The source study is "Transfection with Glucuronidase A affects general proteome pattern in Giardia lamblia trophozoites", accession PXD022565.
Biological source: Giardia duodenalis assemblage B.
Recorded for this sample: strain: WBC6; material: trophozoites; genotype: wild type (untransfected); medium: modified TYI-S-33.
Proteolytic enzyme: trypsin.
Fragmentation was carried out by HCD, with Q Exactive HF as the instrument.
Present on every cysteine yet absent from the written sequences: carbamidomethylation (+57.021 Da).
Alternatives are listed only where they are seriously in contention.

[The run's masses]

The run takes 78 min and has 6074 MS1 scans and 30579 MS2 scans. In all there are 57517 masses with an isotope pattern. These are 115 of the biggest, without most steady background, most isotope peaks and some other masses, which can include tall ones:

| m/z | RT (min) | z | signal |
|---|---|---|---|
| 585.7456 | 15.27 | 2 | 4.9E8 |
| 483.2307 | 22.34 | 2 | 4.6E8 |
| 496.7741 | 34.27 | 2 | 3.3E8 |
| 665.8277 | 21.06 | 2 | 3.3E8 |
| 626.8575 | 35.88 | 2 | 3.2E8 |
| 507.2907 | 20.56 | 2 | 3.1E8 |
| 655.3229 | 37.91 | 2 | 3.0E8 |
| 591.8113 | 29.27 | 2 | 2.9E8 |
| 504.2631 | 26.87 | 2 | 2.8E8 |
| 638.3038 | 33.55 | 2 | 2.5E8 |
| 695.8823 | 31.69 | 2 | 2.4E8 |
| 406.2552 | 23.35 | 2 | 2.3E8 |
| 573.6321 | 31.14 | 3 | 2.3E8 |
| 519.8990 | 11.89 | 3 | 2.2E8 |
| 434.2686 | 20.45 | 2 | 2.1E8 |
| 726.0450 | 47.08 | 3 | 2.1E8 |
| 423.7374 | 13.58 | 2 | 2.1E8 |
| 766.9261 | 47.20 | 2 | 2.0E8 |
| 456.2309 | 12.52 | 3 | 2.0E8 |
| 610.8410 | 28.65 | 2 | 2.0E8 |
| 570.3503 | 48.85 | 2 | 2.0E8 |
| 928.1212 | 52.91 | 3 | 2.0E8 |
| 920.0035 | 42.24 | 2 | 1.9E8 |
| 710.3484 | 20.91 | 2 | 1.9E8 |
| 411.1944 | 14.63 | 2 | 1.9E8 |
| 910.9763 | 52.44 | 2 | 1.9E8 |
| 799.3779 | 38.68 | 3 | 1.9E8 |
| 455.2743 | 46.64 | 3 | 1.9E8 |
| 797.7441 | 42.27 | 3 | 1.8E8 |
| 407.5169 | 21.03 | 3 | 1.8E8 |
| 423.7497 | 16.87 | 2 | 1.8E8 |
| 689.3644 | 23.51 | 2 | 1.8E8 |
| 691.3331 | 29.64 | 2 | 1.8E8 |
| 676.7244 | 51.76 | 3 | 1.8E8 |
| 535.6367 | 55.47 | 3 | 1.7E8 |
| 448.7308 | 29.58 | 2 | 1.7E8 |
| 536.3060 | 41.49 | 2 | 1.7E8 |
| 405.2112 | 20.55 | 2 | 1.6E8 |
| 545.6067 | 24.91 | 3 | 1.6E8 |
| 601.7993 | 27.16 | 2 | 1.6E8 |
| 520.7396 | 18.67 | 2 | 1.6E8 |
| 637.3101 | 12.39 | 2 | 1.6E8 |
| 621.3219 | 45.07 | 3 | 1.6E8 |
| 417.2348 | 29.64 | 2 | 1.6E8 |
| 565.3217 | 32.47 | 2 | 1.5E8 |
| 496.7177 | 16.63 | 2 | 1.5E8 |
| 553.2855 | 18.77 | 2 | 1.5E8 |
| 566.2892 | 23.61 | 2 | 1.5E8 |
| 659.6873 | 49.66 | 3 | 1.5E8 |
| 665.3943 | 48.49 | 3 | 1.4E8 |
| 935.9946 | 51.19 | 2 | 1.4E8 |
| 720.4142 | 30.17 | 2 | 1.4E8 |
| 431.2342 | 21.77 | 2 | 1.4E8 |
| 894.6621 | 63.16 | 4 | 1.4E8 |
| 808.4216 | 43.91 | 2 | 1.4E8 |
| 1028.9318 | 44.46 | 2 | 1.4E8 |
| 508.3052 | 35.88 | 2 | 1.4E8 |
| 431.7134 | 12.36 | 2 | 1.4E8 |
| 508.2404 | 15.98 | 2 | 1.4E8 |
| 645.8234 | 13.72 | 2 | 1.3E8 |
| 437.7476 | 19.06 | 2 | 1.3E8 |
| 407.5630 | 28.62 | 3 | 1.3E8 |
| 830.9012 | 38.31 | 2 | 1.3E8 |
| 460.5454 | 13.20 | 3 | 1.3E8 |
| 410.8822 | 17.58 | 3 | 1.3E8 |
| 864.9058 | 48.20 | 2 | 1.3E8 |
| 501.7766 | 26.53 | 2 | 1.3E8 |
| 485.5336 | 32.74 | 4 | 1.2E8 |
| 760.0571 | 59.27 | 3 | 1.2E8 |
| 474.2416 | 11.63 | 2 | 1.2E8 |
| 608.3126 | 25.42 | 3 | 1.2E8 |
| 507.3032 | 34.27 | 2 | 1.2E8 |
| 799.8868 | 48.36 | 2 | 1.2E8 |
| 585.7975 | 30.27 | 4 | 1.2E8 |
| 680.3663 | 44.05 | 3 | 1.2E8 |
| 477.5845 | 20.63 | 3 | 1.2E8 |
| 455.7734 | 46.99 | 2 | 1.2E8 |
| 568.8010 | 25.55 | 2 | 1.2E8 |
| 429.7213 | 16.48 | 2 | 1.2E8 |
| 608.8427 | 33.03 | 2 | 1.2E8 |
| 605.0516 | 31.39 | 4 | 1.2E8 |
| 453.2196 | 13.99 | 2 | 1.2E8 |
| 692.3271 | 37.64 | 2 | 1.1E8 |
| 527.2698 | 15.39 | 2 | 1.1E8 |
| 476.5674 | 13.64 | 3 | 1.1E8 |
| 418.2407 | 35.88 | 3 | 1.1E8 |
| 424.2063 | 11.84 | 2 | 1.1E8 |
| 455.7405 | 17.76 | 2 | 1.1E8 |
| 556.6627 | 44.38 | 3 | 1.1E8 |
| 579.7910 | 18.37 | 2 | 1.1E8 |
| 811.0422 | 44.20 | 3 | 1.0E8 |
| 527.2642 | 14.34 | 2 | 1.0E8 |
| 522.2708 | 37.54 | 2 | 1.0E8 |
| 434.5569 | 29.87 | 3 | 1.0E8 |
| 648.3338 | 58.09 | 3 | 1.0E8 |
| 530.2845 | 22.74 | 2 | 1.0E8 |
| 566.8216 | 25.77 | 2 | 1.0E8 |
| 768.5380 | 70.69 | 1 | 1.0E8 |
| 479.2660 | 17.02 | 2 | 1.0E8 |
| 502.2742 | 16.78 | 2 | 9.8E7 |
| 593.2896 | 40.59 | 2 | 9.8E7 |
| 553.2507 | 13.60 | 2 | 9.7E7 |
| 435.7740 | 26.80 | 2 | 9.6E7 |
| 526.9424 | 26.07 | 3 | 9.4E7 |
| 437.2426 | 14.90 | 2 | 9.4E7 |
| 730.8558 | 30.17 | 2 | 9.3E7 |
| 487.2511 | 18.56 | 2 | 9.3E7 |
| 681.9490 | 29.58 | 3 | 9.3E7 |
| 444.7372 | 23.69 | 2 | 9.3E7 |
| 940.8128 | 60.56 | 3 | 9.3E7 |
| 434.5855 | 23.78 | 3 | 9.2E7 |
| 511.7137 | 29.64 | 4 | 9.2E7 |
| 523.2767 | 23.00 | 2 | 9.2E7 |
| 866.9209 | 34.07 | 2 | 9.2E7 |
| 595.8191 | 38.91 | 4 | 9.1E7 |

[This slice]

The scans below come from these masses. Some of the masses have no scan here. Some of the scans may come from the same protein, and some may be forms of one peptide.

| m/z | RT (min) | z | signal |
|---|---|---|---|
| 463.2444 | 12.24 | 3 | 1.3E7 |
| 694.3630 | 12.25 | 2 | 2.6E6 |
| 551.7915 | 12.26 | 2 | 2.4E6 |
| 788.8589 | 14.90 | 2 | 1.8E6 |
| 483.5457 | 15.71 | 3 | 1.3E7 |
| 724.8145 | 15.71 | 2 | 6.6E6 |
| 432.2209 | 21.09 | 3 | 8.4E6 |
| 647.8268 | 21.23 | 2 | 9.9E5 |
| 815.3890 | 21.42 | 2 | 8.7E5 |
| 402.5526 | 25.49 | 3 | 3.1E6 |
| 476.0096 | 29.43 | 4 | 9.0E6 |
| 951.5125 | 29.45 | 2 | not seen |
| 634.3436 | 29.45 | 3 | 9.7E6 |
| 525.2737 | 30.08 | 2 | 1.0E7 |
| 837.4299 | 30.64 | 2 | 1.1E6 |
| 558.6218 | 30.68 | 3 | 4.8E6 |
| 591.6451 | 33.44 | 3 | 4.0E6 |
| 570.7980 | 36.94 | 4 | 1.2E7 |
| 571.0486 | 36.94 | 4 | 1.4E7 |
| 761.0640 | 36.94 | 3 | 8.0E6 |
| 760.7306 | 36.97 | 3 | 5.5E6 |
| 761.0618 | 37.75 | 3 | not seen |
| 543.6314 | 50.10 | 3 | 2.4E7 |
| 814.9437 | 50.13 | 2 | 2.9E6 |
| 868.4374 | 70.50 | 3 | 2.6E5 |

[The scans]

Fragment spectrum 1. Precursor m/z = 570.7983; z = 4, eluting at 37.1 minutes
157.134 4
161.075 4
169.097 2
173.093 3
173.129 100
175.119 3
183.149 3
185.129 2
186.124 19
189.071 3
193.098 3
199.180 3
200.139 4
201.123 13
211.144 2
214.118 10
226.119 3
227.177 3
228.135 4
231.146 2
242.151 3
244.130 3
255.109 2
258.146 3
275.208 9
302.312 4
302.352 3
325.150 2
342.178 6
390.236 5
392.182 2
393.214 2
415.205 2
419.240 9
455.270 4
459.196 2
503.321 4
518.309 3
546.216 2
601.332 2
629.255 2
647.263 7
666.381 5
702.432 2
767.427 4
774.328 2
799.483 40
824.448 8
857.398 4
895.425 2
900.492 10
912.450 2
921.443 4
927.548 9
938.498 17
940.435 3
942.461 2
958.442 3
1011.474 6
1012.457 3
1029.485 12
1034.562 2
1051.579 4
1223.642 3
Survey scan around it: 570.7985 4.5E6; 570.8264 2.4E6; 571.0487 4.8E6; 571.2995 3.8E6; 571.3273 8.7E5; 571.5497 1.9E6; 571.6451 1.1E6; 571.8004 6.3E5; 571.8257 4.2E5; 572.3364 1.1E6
Interpreted peaks:
275.208 y2 +KK
390.236 y3 +D
503.321 y4 +I
666.381 y5 +Y
767.427 y6 +T
824.448 y7 +G
938.498 y8 +N
1051.579 y9 +I
1223.642 y11 +TA
201.123 b2 +SI
258.146 b3 +G
1034.562 y9-NH3
173.129 a2
157.134 internal-AI-CO
161.075 internal-GM-CO
173.093 internal-TA
183.149 internal-PI-CO
185.129 internal-AI
189.071 internal-GM
200.139 internal-IN-CO
211.144 internal-PI
228.135 internal-IN
244.130 internal-DK
392.182 internal-YID
459.196 internal-GYHT
Candidates:
#1 SIGMGYHTPITAINGTYIDKK	high

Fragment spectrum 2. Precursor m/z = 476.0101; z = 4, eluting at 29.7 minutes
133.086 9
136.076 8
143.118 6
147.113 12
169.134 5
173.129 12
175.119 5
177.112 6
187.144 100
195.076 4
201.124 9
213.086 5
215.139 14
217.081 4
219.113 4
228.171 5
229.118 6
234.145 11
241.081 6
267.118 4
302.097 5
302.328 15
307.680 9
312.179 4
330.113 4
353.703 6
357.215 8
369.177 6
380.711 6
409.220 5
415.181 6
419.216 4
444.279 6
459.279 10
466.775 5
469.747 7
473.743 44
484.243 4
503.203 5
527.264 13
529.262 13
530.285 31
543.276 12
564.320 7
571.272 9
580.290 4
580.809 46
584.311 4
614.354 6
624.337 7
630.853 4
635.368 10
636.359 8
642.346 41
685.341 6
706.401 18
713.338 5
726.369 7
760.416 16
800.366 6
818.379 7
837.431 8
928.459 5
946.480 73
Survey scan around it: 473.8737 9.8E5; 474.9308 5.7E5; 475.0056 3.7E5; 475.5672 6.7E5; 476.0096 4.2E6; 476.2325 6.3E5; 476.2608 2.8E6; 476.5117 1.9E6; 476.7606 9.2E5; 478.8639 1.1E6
Interpreted peaks:
147.113 y1 +K
234.145 y2 +S
444.279 y4 +PL
760.416 y6 +CR
380.711 y6++
946.480 y8 +GE
473.743 y8++
530.285 y9++ +I
580.809 y10++ +T
837.431 y15++
419.216 y15++++
228.171 b2 +VK
357.215 b3 +E
529.262 b5 +GD
642.346 b6 +I
928.459 y8-H2O
624.337 b6-H2O
614.354 a6
173.129 internal-VT-CO
187.144 internal-TI-CO
201.124 internal-VT
215.139 internal-TI
229.118 internal-DI
302.097 internal-EGD
415.181 internal-EGDI
503.203 internal-GECR
Candidates:
#1 VKEGDIVTIGECRPLSK	high

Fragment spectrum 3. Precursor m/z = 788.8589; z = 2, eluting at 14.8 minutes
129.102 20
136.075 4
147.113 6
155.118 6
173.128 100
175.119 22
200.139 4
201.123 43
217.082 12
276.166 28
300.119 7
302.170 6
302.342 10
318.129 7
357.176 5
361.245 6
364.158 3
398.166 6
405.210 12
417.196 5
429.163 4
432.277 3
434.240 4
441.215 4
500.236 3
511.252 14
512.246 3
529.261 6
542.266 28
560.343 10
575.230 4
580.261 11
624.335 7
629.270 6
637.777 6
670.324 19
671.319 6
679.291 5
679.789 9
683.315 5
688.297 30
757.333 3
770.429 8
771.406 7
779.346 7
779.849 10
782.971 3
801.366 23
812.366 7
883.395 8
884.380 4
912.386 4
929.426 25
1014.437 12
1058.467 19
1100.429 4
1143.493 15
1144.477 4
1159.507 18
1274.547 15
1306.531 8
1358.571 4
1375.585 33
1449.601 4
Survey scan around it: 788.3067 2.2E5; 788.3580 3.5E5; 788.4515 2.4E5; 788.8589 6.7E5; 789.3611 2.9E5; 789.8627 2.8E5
Interpreted peaks:
175.119 y1 +R
441.215 y3 +HE
683.315 y5 +NQ
812.366 y6 +E
883.395 y7 +A
1014.437 y8 +M
1143.493 y9 +E
1306.531 y10 +Y
200.139 b2 +KA
434.240 b4 +AY
398.166 y6-NH3++
779.849 parent-H2O++
136.075 Imm-Y
Candidates:
#1 KAAYEMAENQHER	fairly high
Looks chimeric with: TVTDTEQMQHETR, 2+, precursor 788.36. Ions: b2 201.123, y2 276.166, b3 302.170, y3 405.210, b4 417.196, y4 542.266, y5 670.324, y6 801.366, y7 929.426, y8 1058.467, y9 1159.507, y11 1375.585

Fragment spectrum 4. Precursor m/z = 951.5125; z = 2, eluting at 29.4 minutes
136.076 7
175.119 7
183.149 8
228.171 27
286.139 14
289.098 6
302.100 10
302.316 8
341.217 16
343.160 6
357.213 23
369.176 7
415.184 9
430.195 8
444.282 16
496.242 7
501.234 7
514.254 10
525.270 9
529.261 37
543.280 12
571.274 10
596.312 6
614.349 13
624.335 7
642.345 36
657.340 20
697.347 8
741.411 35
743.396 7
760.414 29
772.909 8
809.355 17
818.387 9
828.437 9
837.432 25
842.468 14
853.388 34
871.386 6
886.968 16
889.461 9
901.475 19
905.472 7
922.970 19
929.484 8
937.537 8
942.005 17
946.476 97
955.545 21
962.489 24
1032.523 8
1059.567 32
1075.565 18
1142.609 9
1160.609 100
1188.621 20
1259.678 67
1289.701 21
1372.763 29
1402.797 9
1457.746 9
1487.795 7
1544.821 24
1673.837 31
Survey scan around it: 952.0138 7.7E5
Interpreted peaks:
444.282 y4
760.414 y6 +CR
889.461 y7 +E
946.476 y8 +G
1059.567 y9 +I
1160.609 y10 +T
1259.678 y11 +V
1372.763 y12 +I
1487.795 y13 +D
1544.821 y14 +G
772.909 y14++
837.432 y15++ +E
901.475 y16++ +K
228.171 b2 +VK
357.213 b3 +E
529.261 b5 +GD
642.345 b6 +I
741.411 b7 +V
842.468 b8 +T
955.545 b9 +I
1457.746 b13
1142.609 y10-H2O
624.335 b6-H2O
937.537 b9-H2O
614.349 a6
942.005 parent-H2O++
286.139 internal-GDI
302.100 internal-EGD
415.184 internal-EGDI
430.195 internal-KEGD
Candidates:
#1 VKEGDIVTIGECRPLSK via the M+1 peak	high

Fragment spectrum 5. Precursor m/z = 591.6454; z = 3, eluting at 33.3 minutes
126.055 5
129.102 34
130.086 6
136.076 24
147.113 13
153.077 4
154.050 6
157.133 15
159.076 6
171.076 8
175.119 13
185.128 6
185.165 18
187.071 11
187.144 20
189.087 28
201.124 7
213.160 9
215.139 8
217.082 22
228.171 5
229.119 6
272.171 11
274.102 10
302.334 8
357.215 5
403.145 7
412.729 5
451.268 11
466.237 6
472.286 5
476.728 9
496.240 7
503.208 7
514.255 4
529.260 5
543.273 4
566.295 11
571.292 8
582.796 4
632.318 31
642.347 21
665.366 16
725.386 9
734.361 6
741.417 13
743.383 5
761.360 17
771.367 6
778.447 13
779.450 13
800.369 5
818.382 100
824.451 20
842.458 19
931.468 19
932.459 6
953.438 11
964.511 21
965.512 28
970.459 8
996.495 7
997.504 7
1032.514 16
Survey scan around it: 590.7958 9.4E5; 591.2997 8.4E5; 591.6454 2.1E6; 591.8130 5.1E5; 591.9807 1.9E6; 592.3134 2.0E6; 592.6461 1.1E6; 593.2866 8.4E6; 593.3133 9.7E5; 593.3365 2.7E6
Against scan 2, the neutral mass is about 128.10 Da lighter. Shared peaks include that scan's b2, b3, b5 and b6. Shifted by that mass, divided by the ion's charge: that scan's y6 to 632.318 (y5 here), y8 to 818.382 (y7 here), y9++ to 466.237 (y8++ here).
Interpreted peaks:
472.286 y4
632.318 y5 +C
761.360 y6 +E
818.382 y7 +G
931.468 y8 +I
466.237 y8++
1032.514 y9 +T
566.295 y10++ +V
228.171 b2 +VK
357.215 b3 +E
529.260 b5 +GD
642.347 b6 +I
741.417 b7 +V
842.458 b8 +T
201.124 y2-H2O
800.369 y7-H2O
824.451 b8-H2O
412.729 b8-H2O++
Candidates:
#1 VKEGDIVTIGECRPLS	high

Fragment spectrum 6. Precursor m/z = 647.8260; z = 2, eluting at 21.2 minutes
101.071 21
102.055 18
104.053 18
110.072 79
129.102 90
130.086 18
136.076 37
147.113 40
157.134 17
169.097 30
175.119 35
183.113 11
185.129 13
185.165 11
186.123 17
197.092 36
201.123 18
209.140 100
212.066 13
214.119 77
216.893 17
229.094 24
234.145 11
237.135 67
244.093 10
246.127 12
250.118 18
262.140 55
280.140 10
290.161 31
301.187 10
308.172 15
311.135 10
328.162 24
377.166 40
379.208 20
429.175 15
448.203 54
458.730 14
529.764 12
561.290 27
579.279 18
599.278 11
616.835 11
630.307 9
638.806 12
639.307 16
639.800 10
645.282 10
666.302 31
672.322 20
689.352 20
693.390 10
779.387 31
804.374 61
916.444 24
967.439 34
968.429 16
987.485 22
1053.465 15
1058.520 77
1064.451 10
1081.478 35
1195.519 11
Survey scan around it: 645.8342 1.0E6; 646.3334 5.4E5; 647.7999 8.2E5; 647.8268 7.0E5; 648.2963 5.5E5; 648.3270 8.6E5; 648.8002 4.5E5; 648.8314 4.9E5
Interpreted peaks:
175.119 y1 +R
666.302 y5
779.387 y6 +L
916.444 y7 +H
458.730 y7++
987.485 y8 +A
1058.520 y9 +A
529.764 y9++
237.135 b2 +HV
308.172 b3 +A
379.208 b4 +A
290.161 b3-H2O
209.140 a2
280.140 internal-AAH
110.072 Imm-H
Candidates:
#1 HVAAHLSPCFR	high

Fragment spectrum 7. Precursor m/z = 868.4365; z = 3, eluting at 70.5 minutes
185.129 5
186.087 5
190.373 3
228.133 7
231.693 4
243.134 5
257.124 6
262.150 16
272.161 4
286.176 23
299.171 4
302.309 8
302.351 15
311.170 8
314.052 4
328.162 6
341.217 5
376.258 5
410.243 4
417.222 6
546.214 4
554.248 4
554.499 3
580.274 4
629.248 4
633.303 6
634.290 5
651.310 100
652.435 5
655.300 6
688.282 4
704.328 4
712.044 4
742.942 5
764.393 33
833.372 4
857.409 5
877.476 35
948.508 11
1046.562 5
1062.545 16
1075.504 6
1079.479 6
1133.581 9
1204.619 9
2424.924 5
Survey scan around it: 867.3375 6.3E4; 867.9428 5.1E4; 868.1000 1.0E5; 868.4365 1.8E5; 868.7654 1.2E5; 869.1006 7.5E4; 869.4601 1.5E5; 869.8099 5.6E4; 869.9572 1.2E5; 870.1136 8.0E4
Interpreted peaks:
262.150 y2 +SR
554.248 y4 +YE
877.476 y7 +LIP
948.508 y8 +A
1062.545 y9 +N
1133.581 y10 +A
1204.619 y11 +A
286.176 b3 +TAL
580.274 b5 +MY
651.310 b6 +A
764.393 b7 +I
1079.479 b10 +EEG
633.303 b6-H2O
186.087 internal-AN
257.124 internal-AAN
299.171 internal-NAL
Candidates:
#1 TALMYAIEEGFTAAANALIPYESR via the M+1 peak	high

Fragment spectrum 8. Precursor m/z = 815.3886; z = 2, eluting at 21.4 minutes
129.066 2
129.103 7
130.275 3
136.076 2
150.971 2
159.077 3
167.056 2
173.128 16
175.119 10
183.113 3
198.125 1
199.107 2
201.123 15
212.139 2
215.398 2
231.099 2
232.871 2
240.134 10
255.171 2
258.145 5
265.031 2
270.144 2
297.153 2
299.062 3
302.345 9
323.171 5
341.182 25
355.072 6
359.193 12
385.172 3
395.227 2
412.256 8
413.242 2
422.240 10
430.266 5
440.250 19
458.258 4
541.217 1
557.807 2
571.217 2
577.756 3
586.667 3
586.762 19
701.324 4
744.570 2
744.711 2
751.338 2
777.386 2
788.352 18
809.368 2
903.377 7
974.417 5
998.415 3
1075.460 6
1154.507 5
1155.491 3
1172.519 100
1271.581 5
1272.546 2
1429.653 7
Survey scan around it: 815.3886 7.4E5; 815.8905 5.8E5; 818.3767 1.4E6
Interpreted peaks:
175.119 y1 +R
701.324 y6
788.352 y7 +S
903.377 y8 +D
974.417 y9 +A
1075.460 y10 +T
1172.519 y11 +P
586.762 y11++
1271.581 y12 +V
1429.653 y14 +GT
201.123 b2 +TV
258.145 b3 +G
359.193 b4 +T
458.258 b5 +V
1154.507 y11-H2O
1155.491 y11-NH3
577.756 y11-H2O++
183.113 b2-H2O
240.134 b3-H2O
341.182 b4-H2O
440.250 b5-H2O
173.128 a2
430.266 a5
159.077 internal-GT
199.107 internal-PT
270.144 internal-PTA
385.172 internal-PTAD
Candidates:
#1 TVGTVPTADSPENADR	high

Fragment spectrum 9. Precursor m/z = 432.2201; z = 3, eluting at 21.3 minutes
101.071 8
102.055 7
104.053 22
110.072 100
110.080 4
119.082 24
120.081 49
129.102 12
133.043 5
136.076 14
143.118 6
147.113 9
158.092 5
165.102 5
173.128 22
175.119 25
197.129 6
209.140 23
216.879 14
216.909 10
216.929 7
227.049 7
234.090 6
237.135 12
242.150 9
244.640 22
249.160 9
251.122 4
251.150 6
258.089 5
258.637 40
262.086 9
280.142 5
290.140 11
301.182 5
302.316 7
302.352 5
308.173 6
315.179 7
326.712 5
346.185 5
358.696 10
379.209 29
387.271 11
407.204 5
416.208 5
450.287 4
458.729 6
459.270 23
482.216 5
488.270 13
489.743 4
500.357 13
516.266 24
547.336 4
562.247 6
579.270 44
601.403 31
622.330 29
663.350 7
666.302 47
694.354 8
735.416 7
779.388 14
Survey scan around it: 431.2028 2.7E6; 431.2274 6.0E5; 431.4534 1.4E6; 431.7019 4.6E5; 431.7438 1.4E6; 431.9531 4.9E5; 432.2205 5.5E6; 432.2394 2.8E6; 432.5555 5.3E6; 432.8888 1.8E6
Same neutral mass as scan 6, at another charge and at about the same time. Shared peaks include that scan's b2, b3, b4, y1, y5, y6 and y7++.
Interpreted peaks:
175.119 y1 +R
482.216 y3 +CF
579.270 y4 +P
290.140 y4++
666.302 y5 +S
779.388 y6 +L
458.729 y7++ +H
237.135 b2 +HV
308.173 b3 +A
379.209 b4 +A
516.266 b5 +H
258.637 b5++
315.179 b6++ +L
358.696 b7++ +S
158.092 y1-NH3
562.247 y4-NH3
209.140 a2
488.270 a5
242.150 internal-VAA
251.150 internal-HL
258.089 internal-PC
280.142 internal-AAH
110.072 Imm-H
120.081 Imm-F
133.043 Imm-C(cam)
Candidates:
#1 HVAAHLSPCFR	high

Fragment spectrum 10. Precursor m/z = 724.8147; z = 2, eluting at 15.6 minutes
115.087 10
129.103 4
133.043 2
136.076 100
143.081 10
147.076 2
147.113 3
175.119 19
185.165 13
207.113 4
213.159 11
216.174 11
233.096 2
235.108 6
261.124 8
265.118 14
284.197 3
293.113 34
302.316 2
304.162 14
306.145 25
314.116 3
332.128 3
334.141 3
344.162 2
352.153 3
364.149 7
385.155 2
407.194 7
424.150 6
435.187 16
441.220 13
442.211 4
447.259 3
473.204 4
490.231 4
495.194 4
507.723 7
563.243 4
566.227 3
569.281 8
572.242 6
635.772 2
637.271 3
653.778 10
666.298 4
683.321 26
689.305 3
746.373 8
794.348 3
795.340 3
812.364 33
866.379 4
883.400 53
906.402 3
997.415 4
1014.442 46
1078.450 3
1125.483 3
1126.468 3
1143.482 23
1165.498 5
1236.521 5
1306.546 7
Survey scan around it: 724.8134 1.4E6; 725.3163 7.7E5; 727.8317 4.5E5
Against scan 3, the neutral mass is about 128.09 Da lighter. Shared peaks include that scan's y1, y3, y5, y6, y7, y8, y9 and y10. Moved by the same mass: scan 3's b4 to 306.145 (b3 here).
Interpreted peaks:
175.119 y1 +R
304.162 y2 +E
441.220 y3 +H
569.281 y4 +Q
683.321 y5 +N
812.364 y6 +E
883.400 y7 +A
1014.442 y8 +M
507.723 y8++
1143.482 y9 +E
572.242 y9++
1306.546 y10 +Y
653.778 y10++
143.081 b2 +AA
306.145 b3 +Y
435.187 b4 +E
566.227 b5 +M
637.271 b6 +A
666.298 y5-NH3
794.348 y6-H2O
795.340 y6-NH3
866.379 y7-NH3
997.415 y8-NH3
1125.483 y9-H2O
563.243 y9-H2O++
115.087 a2
407.194 a4
207.113 internal-AY-CO
235.108 internal-AY
265.118 internal-YE-CO
293.113 internal-YE
314.116 internal-EMA-H2O
332.128 internal-EMA
364.149 internal-AYE
424.150 internal-YEM
495.194 internal-AYEM
136.076 Imm-Y
Candidates:
#1 AAYEMAENQHER	high

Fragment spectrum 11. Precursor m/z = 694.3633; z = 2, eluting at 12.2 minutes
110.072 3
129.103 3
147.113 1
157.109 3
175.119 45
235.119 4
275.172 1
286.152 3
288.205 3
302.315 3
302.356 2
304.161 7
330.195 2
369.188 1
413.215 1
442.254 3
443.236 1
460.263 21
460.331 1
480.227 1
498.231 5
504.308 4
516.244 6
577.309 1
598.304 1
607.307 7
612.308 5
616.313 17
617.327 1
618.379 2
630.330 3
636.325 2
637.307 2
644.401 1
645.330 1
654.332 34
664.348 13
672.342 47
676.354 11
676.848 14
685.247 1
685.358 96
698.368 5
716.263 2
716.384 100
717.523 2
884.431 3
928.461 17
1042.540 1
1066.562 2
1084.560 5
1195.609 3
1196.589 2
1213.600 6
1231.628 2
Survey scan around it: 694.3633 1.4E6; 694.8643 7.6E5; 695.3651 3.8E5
Interpreted peaks:
175.119 y1 +R
304.161 y2 +E
460.263 y3 +R
672.342 y5 +PD
577.309 y9++
235.119 b2 +HP
504.308 b4 +LR
716.384 b6 +PD
928.461 b8 +PD
1084.560 b9 +R
1213.600 b10 +E
607.307 b10++
157.109 y1-H2O
286.152 y2-H2O
442.254 y3-H2O
443.236 y3-NH3
654.332 y5-H2O
617.327 y10-NH3++
330.195 b3-H2O
698.368 b6-H2O
1066.562 b9-H2O
1196.589 b10-NH3
598.304 b10-H2O++
685.358 parent-H2O++
369.188 internal-RPD
498.231 internal-PDRE
110.072 Imm-H
Candidates:
#1 HPLRPDPDRER	high

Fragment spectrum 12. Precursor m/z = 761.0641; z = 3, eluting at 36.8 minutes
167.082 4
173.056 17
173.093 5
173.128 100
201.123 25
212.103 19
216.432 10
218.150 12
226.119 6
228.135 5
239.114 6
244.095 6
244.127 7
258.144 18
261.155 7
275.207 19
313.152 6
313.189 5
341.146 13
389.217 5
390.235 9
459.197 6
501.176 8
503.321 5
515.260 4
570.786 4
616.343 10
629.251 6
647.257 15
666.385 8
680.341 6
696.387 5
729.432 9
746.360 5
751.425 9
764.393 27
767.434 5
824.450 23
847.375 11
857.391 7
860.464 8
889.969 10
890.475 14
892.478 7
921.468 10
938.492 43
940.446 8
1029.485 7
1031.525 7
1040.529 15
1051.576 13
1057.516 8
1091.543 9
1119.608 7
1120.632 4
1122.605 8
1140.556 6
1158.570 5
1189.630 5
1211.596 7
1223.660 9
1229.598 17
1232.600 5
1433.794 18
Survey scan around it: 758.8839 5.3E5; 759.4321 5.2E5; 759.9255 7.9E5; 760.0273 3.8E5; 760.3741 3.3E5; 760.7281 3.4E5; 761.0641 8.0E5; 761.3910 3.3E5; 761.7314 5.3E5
Interpreted peaks:
275.207 y2 +KK
390.235 y3 +D
503.321 y4 +I
666.385 y5 +Y
767.434 y6 +T
824.450 y7 +G
938.492 y8 +N
1051.576 y9 +I
1122.605 y10 +A
1223.660 y11 +T
1433.794 y13 +PI
1040.529 y19++
201.123 b2 +SI
258.144 b3 +G
847.375 b8
1057.516 b10 +PI
1158.570 b11 +T
1229.598 b12 +A
921.468 y8-NH3
1031.525 y19-H2O++
1140.556 b11-H2O
1211.596 b12-H2O
173.128 a2
173.093 internal-TA
228.135 internal-IN
239.114 internal-HT
244.127 internal-DK
459.197 internal-GYHT
Candidates:
#1 SIGMGYHTPITAINGTYIDKK via the M+1 peak	high

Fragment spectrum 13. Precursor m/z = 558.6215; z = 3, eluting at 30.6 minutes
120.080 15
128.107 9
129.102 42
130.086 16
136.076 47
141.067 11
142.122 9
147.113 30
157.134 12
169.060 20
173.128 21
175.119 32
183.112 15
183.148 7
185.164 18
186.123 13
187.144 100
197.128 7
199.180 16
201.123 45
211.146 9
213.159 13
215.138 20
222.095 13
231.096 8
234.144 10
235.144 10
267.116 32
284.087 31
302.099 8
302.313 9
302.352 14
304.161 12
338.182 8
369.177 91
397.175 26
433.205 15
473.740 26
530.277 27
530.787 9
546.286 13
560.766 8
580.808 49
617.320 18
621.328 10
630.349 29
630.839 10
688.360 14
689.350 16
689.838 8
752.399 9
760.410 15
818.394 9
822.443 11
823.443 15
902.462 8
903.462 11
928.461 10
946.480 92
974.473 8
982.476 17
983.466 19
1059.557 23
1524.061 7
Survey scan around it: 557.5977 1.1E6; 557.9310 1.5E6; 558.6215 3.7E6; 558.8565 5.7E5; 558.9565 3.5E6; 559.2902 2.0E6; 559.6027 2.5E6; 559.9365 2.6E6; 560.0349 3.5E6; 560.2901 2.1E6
Against scan 2, this peptide measures about 227.17 Da lighter. Shared peaks include that scan's y1, y2, y6, y8, y8++, y9++ and y10++. Moved by the same mass: that scan's b5 to 302.099 (b3 here).
Interpreted peaks:
147.113 y1 +K
234.144 y2 +S
760.410 y6
946.480 y8 +GE
473.740 y8++
1059.557 y9 +I
530.277 y9++
580.808 y10++ +T
630.349 y11++ +V
302.099 b3 +EGD
129.102 y1-H2O
130.086 y1-NH3
928.461 y8-H2O
621.328 y11-H2O++
169.060 b2-H2O
284.087 b3-H2O
397.175 b4-H2O
Candidates:
#1 EGDIVTIGECRPLSK	high

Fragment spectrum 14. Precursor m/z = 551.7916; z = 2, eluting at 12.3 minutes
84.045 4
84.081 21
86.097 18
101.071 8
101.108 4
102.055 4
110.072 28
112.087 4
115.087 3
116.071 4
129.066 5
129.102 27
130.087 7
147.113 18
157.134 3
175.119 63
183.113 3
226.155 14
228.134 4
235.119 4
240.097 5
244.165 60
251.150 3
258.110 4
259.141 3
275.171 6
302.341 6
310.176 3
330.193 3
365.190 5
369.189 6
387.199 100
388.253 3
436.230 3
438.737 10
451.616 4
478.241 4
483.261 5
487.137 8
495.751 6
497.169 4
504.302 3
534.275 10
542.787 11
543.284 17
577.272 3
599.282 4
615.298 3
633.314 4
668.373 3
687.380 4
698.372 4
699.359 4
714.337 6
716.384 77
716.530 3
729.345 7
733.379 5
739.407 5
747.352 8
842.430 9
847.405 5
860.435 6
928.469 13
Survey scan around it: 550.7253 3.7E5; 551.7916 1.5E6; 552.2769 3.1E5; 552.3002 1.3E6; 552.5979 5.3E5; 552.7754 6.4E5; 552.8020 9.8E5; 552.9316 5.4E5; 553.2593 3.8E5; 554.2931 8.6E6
Relative to scan 11, the neutral mass is about 285.14 Da lighter. The peaks in common include that scan's b2, b4, b6, b8 and y1. Shifted by that mass: scan 11's y5 to 387.199 (y3 here).
Interpreted peaks:
175.119 y1 +R
387.199 y3 +PD
599.282 y5 +PD
483.261 y8++ +PLR
235.119 b2 +HP
504.302 b4 +LR
716.384 b6 +PD
928.469 b8 +PD
369.189 y3-H2O
330.193 b3-H2O
698.372 b6-H2O
699.359 b6-NH3
542.787 parent-H2O++
543.284 parent-NH3++
86.097 Imm-L/I
110.072 Imm-H
112.087 Imm-R-NH3
Candidates:
#1 HPLRPDPDR	low
Looks chimeric with: LNHASHSIPK, 2+, precursor 552.30. Ions: y1 147.113, b2 228.134, y2 244.165, b4 436.230, y6 668.373, y7 739.407, b7 747.352, b8 860.435

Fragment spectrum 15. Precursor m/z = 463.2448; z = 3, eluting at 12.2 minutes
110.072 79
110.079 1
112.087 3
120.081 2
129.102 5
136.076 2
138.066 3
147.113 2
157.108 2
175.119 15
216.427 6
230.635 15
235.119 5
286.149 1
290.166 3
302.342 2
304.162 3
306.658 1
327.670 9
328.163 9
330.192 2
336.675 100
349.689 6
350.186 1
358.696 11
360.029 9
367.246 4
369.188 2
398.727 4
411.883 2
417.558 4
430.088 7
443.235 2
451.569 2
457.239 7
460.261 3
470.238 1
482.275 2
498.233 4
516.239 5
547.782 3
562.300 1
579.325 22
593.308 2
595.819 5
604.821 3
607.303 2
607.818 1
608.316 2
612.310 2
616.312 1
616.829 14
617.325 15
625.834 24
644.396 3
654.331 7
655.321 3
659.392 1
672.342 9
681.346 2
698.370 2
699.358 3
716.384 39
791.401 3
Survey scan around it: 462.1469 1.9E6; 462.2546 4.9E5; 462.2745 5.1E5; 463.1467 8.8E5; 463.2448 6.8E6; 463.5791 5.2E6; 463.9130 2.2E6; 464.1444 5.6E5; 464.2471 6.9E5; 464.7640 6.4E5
Same neutral mass as scan 11, at another charge and at about the same time. Recurring here: scan 11's b2, b6, b10++, y1, y2, y3 and y5.
Interpreted peaks:
175.119 y1 +R
304.162 y2 +E
460.261 y3 +R
230.635 y3++
672.342 y5 +PD
336.675 y5++
625.834 y10++
417.558 y10+++
235.119 b2 +HP
716.384 b6
358.696 b6++
607.303 b10++
157.108 y1-H2O
286.149 y2-H2O
443.235 y3-NH3
654.331 y5-H2O
655.321 y5-NH3
327.670 y5-H2O++
328.163 y5-NH3++
616.829 y10-H2O++
617.325 y10-NH3++
330.192 b3-H2O
698.370 b6-H2O
699.358 b6-NH3
349.689 b6-H2O++
350.186 b6-NH3++
457.239 parent-H2O+++
367.246 internal-PLR
369.188 internal-RPD
482.275 internal-LRPD
498.233 internal-PDRE
579.325 internal-PLRPD
110.072 Imm-H
112.087 Imm-R-NH3
Candidates:
#1 HPLRPDPDRER	high

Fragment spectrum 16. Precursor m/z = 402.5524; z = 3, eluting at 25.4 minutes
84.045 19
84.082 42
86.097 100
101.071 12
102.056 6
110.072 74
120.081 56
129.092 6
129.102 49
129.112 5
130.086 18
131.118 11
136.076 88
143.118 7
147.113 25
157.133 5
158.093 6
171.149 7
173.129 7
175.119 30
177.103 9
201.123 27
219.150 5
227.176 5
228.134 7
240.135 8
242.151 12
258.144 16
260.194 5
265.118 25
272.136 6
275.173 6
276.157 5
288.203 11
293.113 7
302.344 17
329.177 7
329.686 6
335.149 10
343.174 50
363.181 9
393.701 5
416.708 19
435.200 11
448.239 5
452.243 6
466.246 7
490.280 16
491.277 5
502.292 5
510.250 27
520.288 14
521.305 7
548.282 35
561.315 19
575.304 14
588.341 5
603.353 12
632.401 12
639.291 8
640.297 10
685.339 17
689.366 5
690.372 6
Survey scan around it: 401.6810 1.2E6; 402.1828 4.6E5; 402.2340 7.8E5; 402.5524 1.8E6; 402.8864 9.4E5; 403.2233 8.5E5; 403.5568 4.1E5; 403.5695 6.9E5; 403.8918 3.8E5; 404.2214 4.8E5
Interpreted peaks:
147.113 y1 +K
275.173 y2 +Q
521.305 y4 +FV
329.686 y5++ +H
272.136 b2 +RD
435.200 b3 +Y
548.282 b4 +L
685.339 b5 +H
343.174 b5++
416.708 b6++ +F
466.246 b7++ +V
129.102 y1-H2O
130.086 y1-NH3
258.144 y2-NH3
129.112 a1
520.288 a4
228.134 internal-VQ
84.045 Imm-Q-NH3
84.082 Imm-K-NH3
86.097 Imm-L/I
101.071 Imm-Q
110.072 Imm-H
120.081 Imm-F
136.076 Imm-Y
Candidates:
#1 RDYLHFVQK	high

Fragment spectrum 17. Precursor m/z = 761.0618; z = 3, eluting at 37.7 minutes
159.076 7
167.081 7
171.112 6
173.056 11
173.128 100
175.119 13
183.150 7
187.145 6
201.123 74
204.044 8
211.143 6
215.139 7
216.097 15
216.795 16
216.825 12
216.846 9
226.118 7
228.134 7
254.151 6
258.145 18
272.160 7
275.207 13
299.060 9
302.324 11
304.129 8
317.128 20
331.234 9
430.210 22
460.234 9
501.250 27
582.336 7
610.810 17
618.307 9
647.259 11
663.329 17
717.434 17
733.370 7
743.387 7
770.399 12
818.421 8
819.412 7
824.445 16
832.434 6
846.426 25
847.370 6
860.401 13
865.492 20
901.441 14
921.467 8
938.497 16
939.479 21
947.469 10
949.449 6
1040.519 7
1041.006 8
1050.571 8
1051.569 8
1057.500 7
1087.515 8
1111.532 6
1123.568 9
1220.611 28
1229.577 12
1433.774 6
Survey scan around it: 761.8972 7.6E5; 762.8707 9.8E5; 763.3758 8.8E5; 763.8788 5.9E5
Interpreted peaks:
275.207 y2 +KK
824.445 y7
938.497 y8 +N
1051.569 y9 +I
1433.774 y13
1040.519 y19++
201.123 b2 +SI
258.145 b3 +G
847.370 b8
1057.500 b10 +PI
1229.577 b12 +TA
921.467 y8-NH3
173.128 a2
Candidates:
#1 SIGMGYHTPITAINGTYIDKK via the M+1 peak	fairly high

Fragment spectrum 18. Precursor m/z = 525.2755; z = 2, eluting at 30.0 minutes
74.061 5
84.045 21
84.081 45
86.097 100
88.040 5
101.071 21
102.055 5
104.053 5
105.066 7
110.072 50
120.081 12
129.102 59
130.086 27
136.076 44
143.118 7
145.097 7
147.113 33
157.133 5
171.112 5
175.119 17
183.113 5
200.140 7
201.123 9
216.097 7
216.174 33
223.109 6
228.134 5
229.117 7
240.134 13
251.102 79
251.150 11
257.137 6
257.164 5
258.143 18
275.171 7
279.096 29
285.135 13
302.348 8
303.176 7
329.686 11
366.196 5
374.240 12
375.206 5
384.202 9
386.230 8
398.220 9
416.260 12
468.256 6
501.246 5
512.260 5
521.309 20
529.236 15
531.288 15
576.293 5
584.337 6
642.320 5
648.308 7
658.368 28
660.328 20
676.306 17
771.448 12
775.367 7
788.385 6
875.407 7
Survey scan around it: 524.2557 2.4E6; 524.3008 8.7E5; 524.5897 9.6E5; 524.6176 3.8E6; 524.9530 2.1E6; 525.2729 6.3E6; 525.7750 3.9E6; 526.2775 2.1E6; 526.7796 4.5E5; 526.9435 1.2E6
Against scan 16, this peptide measures about 156.10 Da lighter. The peaks in common include scan 16's y1, y2, y4 and y5++. Shifted by that mass: that scan's b3 to 279.096 (b2 here), b5 to 529.236 (b4 here).
Interpreted peaks:
147.113 y1 +K
275.171 y2 +Q
374.240 y3 +V
521.309 y4 +F
658.368 y5 +H
329.686 y5++
771.448 y6 +L
386.230 y6++
279.096 b2 +DY
529.236 b4 +LH
676.306 b5 +F
775.367 b6 +V
129.102 y1-H2O
130.086 y1-NH3
258.143 y2-NH3
88.040 a1
251.102 a2
501.246 a4
648.308 a5
200.140 internal-VQ-CO
228.134 internal-VQ
251.150 internal-LH
257.137 internal-HF-CO
285.135 internal-HF
384.202 internal-HFV
398.220 internal-LHF
512.260 internal-HFVQ
84.045 Imm-Q-NH3
84.081 Imm-K-NH3
86.097 Imm-L/I
101.071 Imm-Q
110.072 Imm-H
120.081 Imm-F
136.076 Imm-Y
Candidates:
#1 DYLHFVQK	high

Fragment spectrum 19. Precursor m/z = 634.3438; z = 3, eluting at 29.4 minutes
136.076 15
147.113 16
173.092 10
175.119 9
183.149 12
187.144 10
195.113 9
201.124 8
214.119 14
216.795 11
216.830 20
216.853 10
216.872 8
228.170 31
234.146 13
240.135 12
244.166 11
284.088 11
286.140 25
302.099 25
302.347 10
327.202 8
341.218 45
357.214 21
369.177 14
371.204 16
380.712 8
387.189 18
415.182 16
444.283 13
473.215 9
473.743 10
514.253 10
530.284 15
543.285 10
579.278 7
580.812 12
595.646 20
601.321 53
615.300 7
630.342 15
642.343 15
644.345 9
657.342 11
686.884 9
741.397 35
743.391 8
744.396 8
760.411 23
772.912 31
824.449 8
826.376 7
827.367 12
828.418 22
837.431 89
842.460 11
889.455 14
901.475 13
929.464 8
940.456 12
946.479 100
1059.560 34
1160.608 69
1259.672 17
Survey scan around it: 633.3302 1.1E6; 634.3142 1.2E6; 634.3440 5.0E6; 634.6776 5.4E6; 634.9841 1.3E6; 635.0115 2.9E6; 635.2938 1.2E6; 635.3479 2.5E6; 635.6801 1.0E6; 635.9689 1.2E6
The same neutral mass as scan 2, in a different charge state and at about the same time. Shared peaks include that scan's y4, y6, y6++, y8, y8++, y9++, y10++ and y15++.
Interpreted peaks:
147.113 y1 +K
234.146 y2 +S
444.283 y4 +PL
760.411 y6 +CR
380.712 y6++
889.455 y7 +E
946.479 y8 +G
473.743 y8++
1059.560 y9 +I
530.284 y9++
1160.608 y10 +T
580.812 y10++
1259.672 y11 +V
630.342 y11++
686.884 y12++ +I
744.396 y13++ +D
772.912 y14++ +G
837.431 y15++ +E
901.475 y16++ +K
601.321 y16+++
228.170 b2 +VK
357.214 b3 +E
642.343 b6 +GDI
371.204 b7++ +V
842.460 b8 +T
743.391 y6-NH3
828.418 y15-H2O++
824.449 b8-H2O
201.124 internal-VT
284.088 internal-EGD-H2O
286.140 internal-GDI
302.099 internal-EGD
415.182 internal-EGDI
Candidates:
#1 VKEGDIVTIGECRPLSK	high

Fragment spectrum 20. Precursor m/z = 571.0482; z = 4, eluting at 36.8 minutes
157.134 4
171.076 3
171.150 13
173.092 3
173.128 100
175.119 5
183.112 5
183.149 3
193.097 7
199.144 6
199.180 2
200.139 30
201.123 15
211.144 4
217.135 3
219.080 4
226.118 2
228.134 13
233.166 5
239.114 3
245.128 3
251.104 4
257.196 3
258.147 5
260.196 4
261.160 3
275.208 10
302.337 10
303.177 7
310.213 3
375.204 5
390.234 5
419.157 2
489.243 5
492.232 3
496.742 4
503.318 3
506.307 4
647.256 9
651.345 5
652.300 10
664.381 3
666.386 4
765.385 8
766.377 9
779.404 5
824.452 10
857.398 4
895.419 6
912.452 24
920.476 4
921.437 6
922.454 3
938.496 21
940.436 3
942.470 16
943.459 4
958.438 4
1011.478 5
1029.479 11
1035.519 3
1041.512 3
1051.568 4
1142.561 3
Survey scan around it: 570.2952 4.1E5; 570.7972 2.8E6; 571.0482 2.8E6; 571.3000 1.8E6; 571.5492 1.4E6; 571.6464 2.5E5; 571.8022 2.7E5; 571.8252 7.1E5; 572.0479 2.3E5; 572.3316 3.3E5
Interpreted peaks:
275.208 y2 +KK
390.234 y3 +D
503.318 y4 +I
666.386 y5 +Y
824.452 y7 +GT
938.496 y8 +N
1051.568 y9 +I
201.123 b2 +SI
258.147 b3 +G
257.196 y2-H2O
920.476 y8-H2O
183.112 b2-H2O
173.128 a2
Candidates:
#1 SIGMGYHTPITAINGTYIDKK via the M+1 peak	fairly high

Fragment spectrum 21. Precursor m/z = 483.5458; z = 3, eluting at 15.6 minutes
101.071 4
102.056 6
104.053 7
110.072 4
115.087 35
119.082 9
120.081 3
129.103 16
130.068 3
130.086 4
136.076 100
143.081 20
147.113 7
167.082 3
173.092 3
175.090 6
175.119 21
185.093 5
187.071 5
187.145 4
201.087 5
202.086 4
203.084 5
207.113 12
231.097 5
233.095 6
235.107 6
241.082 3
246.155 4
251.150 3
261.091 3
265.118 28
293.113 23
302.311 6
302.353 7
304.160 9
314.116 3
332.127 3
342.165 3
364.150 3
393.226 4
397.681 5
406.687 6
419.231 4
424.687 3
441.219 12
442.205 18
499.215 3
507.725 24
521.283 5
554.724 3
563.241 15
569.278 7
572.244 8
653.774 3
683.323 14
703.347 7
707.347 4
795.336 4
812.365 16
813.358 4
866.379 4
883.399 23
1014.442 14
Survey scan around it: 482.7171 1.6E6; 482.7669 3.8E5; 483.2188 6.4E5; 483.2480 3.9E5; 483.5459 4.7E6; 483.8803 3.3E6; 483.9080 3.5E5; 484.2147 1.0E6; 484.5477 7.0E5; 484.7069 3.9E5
Same neutral mass as scan 10, at another charge and at about the same time. Recurring here: scan 10's y4, y5, y6, y7, y8, y8++, y9++ and y10++.
Interpreted peaks:
175.119 y1 +R
304.160 y2 +E
441.219 y3 +H
569.278 y4 +Q
683.323 y5 +N
342.165 y5++
812.365 y6 +E
406.687 y6++
883.399 y7 +A
442.205 y7++
1014.442 y8 +M
507.725 y8++
572.244 y9++ +E
653.774 y10++ +Y
143.081 b2 +AA
795.336 y6-NH3
397.681 y6-H2O++
866.379 y7-NH3
499.215 y8-NH3++
563.241 y9-H2O++
115.087 a2
173.092 internal-AE-CO
175.090 internal-MA-CO
201.087 internal-AE
203.084 internal-MA
207.113 internal-AY-CO
233.095 internal-EM-CO
235.107 internal-AY
261.091 internal-EM
265.118 internal-YE-CO
293.113 internal-YE
314.116 internal-EMA-H2O
332.127 internal-EMA
364.150 internal-AYE
101.071 Imm-Q
102.056 Imm-E
104.053 Imm-M
110.072 Imm-H
136.076 Imm-Y
Candidates:
#1 AAYEMAENQHER	high

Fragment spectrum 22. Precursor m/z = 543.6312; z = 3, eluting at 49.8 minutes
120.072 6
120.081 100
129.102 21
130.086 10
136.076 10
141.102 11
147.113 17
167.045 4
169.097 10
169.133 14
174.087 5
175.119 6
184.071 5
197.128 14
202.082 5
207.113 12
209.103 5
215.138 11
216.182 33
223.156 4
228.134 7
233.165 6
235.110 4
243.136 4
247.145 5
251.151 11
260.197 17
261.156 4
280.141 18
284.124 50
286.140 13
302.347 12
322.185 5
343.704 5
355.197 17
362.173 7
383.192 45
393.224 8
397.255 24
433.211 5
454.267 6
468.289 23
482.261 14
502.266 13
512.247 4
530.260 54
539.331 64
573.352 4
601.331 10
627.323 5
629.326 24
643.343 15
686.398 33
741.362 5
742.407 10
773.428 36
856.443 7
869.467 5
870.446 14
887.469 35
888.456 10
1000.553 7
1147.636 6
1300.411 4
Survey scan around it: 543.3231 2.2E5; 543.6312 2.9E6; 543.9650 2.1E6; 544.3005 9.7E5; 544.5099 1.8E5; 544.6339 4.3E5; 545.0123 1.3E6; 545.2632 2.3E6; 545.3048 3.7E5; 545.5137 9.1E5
Interpreted peaks:
147.113 y1 +K
260.197 y2 +L
397.255 y3 +H
468.289 y4 +A
539.331 y5 +A
686.398 y6 +F
343.704 y6++
773.428 y7 +S
887.469 y8 +N
1000.553 y9 +I
1147.636 y10 +F
197.128 b2 +VP
383.192 b4 +AD
482.261 b5 +V
629.326 b6 +F
742.407 b7 +I
856.443 b8 +N
129.102 y1-H2O
130.086 y1-NH3
869.467 y8-H2O
870.446 y8-NH3
169.133 a2
355.197 a4
454.267 a5
601.331 a6
141.102 internal-PA-CO
169.097 internal-PA
174.087 internal-NS-CO
184.071 internal-NS-H2O
202.082 internal-NS
207.113 internal-SF-CO
209.103 internal-AH
223.156 internal-HL-CO
228.134 internal-IN
235.110 internal-SF
247.145 internal-VF
251.151 internal-HL
280.141 internal-AAH
284.124 internal-PAD
286.140 internal-ADV
322.185 internal-AHL
362.173 internal-DVF
393.224 internal-AAHL
530.260 internal-PADVF
643.343 internal-PADVFI
120.081 Imm-F
Candidates:
#1 VPADVFINSFAAHLK	high

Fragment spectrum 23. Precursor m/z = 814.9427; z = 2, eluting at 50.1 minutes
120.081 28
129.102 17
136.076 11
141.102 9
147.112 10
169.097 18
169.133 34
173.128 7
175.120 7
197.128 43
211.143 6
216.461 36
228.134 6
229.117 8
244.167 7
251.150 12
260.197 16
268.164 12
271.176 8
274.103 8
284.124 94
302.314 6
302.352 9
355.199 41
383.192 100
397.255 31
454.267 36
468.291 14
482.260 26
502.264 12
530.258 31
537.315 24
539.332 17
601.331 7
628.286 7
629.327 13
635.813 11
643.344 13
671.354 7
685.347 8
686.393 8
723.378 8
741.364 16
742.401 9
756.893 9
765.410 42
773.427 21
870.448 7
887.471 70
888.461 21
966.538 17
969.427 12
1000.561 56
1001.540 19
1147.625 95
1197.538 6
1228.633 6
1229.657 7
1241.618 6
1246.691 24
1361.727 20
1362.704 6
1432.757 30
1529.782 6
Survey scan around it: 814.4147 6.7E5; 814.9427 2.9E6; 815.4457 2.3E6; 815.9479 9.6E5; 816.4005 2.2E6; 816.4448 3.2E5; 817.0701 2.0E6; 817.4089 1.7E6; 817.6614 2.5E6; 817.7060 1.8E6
The same neutral mass as scan 22, in a different charge state and at about the same time. Shared peaks include scan 22's y3, y4, y5, y6, y7, y8, y9 and y10.
Interpreted peaks:
147.112 y1 +K
260.197 y2 +L
397.255 y3 +H
468.291 y4 +A
539.332 y5 +A
686.393 y6 +F
773.427 y7 +S
887.471 y8 +N
1000.561 y9 +I
1147.625 y10 +F
1246.691 y11 +V
1361.727 y12 +D
1432.757 y13 +A
765.410 y14++ +P
197.128 b2 +VP
268.164 b3 +A
383.192 b4 +D
482.260 b5 +V
629.327 b6 +F
685.347 b13++
129.102 y1-H2O
870.448 y8-NH3
1229.657 y11-NH3
756.893 y14-NH3++
169.133 a2
355.199 a4
454.267 a5
601.331 a6
141.102 internal-PA-CO
169.097 internal-PA
228.134 internal-IN
251.150 internal-HL
284.124 internal-PAD
530.258 internal-PADVF
643.344 internal-PADVFI
120.081 Imm-F
Candidates:
#1 VPADVFINSFAAHLK	high

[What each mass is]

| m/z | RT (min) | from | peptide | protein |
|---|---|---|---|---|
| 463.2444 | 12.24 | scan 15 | HPLRPDPDRER | SSU ribosomal protein S17P/S11 (A0A132NPI8) |
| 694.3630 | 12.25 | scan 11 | HPLRPDPDRER | SSU ribosomal protein S17P/S11 (A0A132NPI8) |
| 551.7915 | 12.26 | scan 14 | HPLRPDPDR (uncertain) | SSU ribosomal protein S17P/S11 (A0A132NPI8), if the peptide is right |
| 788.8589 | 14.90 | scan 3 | KAAYEMAENQHER | SSU ribosomal protein S17P/S11 (A0A132NPI8) |
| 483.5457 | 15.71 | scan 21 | AAYEMAENQHER | SSU ribosomal protein S17P/S11 (A0A132NPI8) |
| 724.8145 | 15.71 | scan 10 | AAYEMAENQHER | SSU ribosomal protein S17P/S11 (A0A132NPI8) |
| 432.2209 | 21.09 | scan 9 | HVAAHLSPCFR | SSU ribosomal protein S17P/S11 (A0A132NPI8) |
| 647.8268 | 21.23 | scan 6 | HVAAHLSPCFR | SSU ribosomal protein S17P/S11 (A0A132NPI8) |
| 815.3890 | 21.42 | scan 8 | TVGTVPTADSPENADR | - |
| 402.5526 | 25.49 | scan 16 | RDYLHFVQK | SSU ribosomal protein S17P/S11 (A0A132NPI8) |
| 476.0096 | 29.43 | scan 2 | VKEGDIVTIGECRPLSK | SSU ribosomal protein S17P/S11 (A0A132NPI8) |
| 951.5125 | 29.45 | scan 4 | VKEGDIVTIGECRPLSK via the M+1 peak | SSU ribosomal protein S17P/S11 (A0A132NPI8) |
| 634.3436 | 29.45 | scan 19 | VKEGDIVTIGECRPLSK | SSU ribosomal protein S17P/S11 (A0A132NPI8) |
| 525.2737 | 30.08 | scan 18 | DYLHFVQK | SSU ribosomal protein S17P/S11 (A0A132NPI8) |
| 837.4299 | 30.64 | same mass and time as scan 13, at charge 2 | EGDIVTIGECRPLSK | SSU ribosomal protein S17P/S11 (A0A132NPI8) |
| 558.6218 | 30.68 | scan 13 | EGDIVTIGECRPLSK | SSU ribosomal protein S17P/S11 (A0A132NPI8) |
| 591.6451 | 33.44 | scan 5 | VKEGDIVTIGECRPLS | SSU ribosomal protein S17P/S11 (A0A132NPI8) |
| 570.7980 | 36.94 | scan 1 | SIGMGYHTPITAINGTYIDKK | SSU ribosomal protein S17P/S11 (A0A132NPI8) |
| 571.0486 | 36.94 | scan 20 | SIGMGYHTPITAINGTYIDKK via the M+1 peak | SSU ribosomal protein S17P/S11 (A0A132NPI8) |
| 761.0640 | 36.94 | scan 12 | SIGMGYHTPITAINGTYIDKK via the M+1 peak | SSU ribosomal protein S17P/S11 (A0A132NPI8) |
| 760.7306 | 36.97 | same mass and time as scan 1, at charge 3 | SIGMGYHTPITAINGTYIDKK | SSU ribosomal protein S17P/S11 (A0A132NPI8) |
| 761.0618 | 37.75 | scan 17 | SIGMGYHTPITAINGTYIDKK via the M+1 peak | SSU ribosomal protein S17P/S11 (A0A132NPI8) |
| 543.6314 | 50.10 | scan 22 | VPADVFINSFAAHLK | - |
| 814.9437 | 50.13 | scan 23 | VPADVFINSFAAHLK | - |
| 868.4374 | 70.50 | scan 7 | TALMYAIEEGFTAAANALIPYESR via the M+1 peak | - |

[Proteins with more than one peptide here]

- Scans 1, 2, 3, 4, 5, 6, 9, 10, 11, 12, 13, 15, 16, 17, 18, 19, 20 and 21: 10 peptides of SSU ribosomal protein S17P/S11 (QR46_4117, A0A132NPI8). These scans cover residues 51-61, 72-84, 111-131, 162-170 and 180-207 of its 230 residues. Scan 14 may belong here too.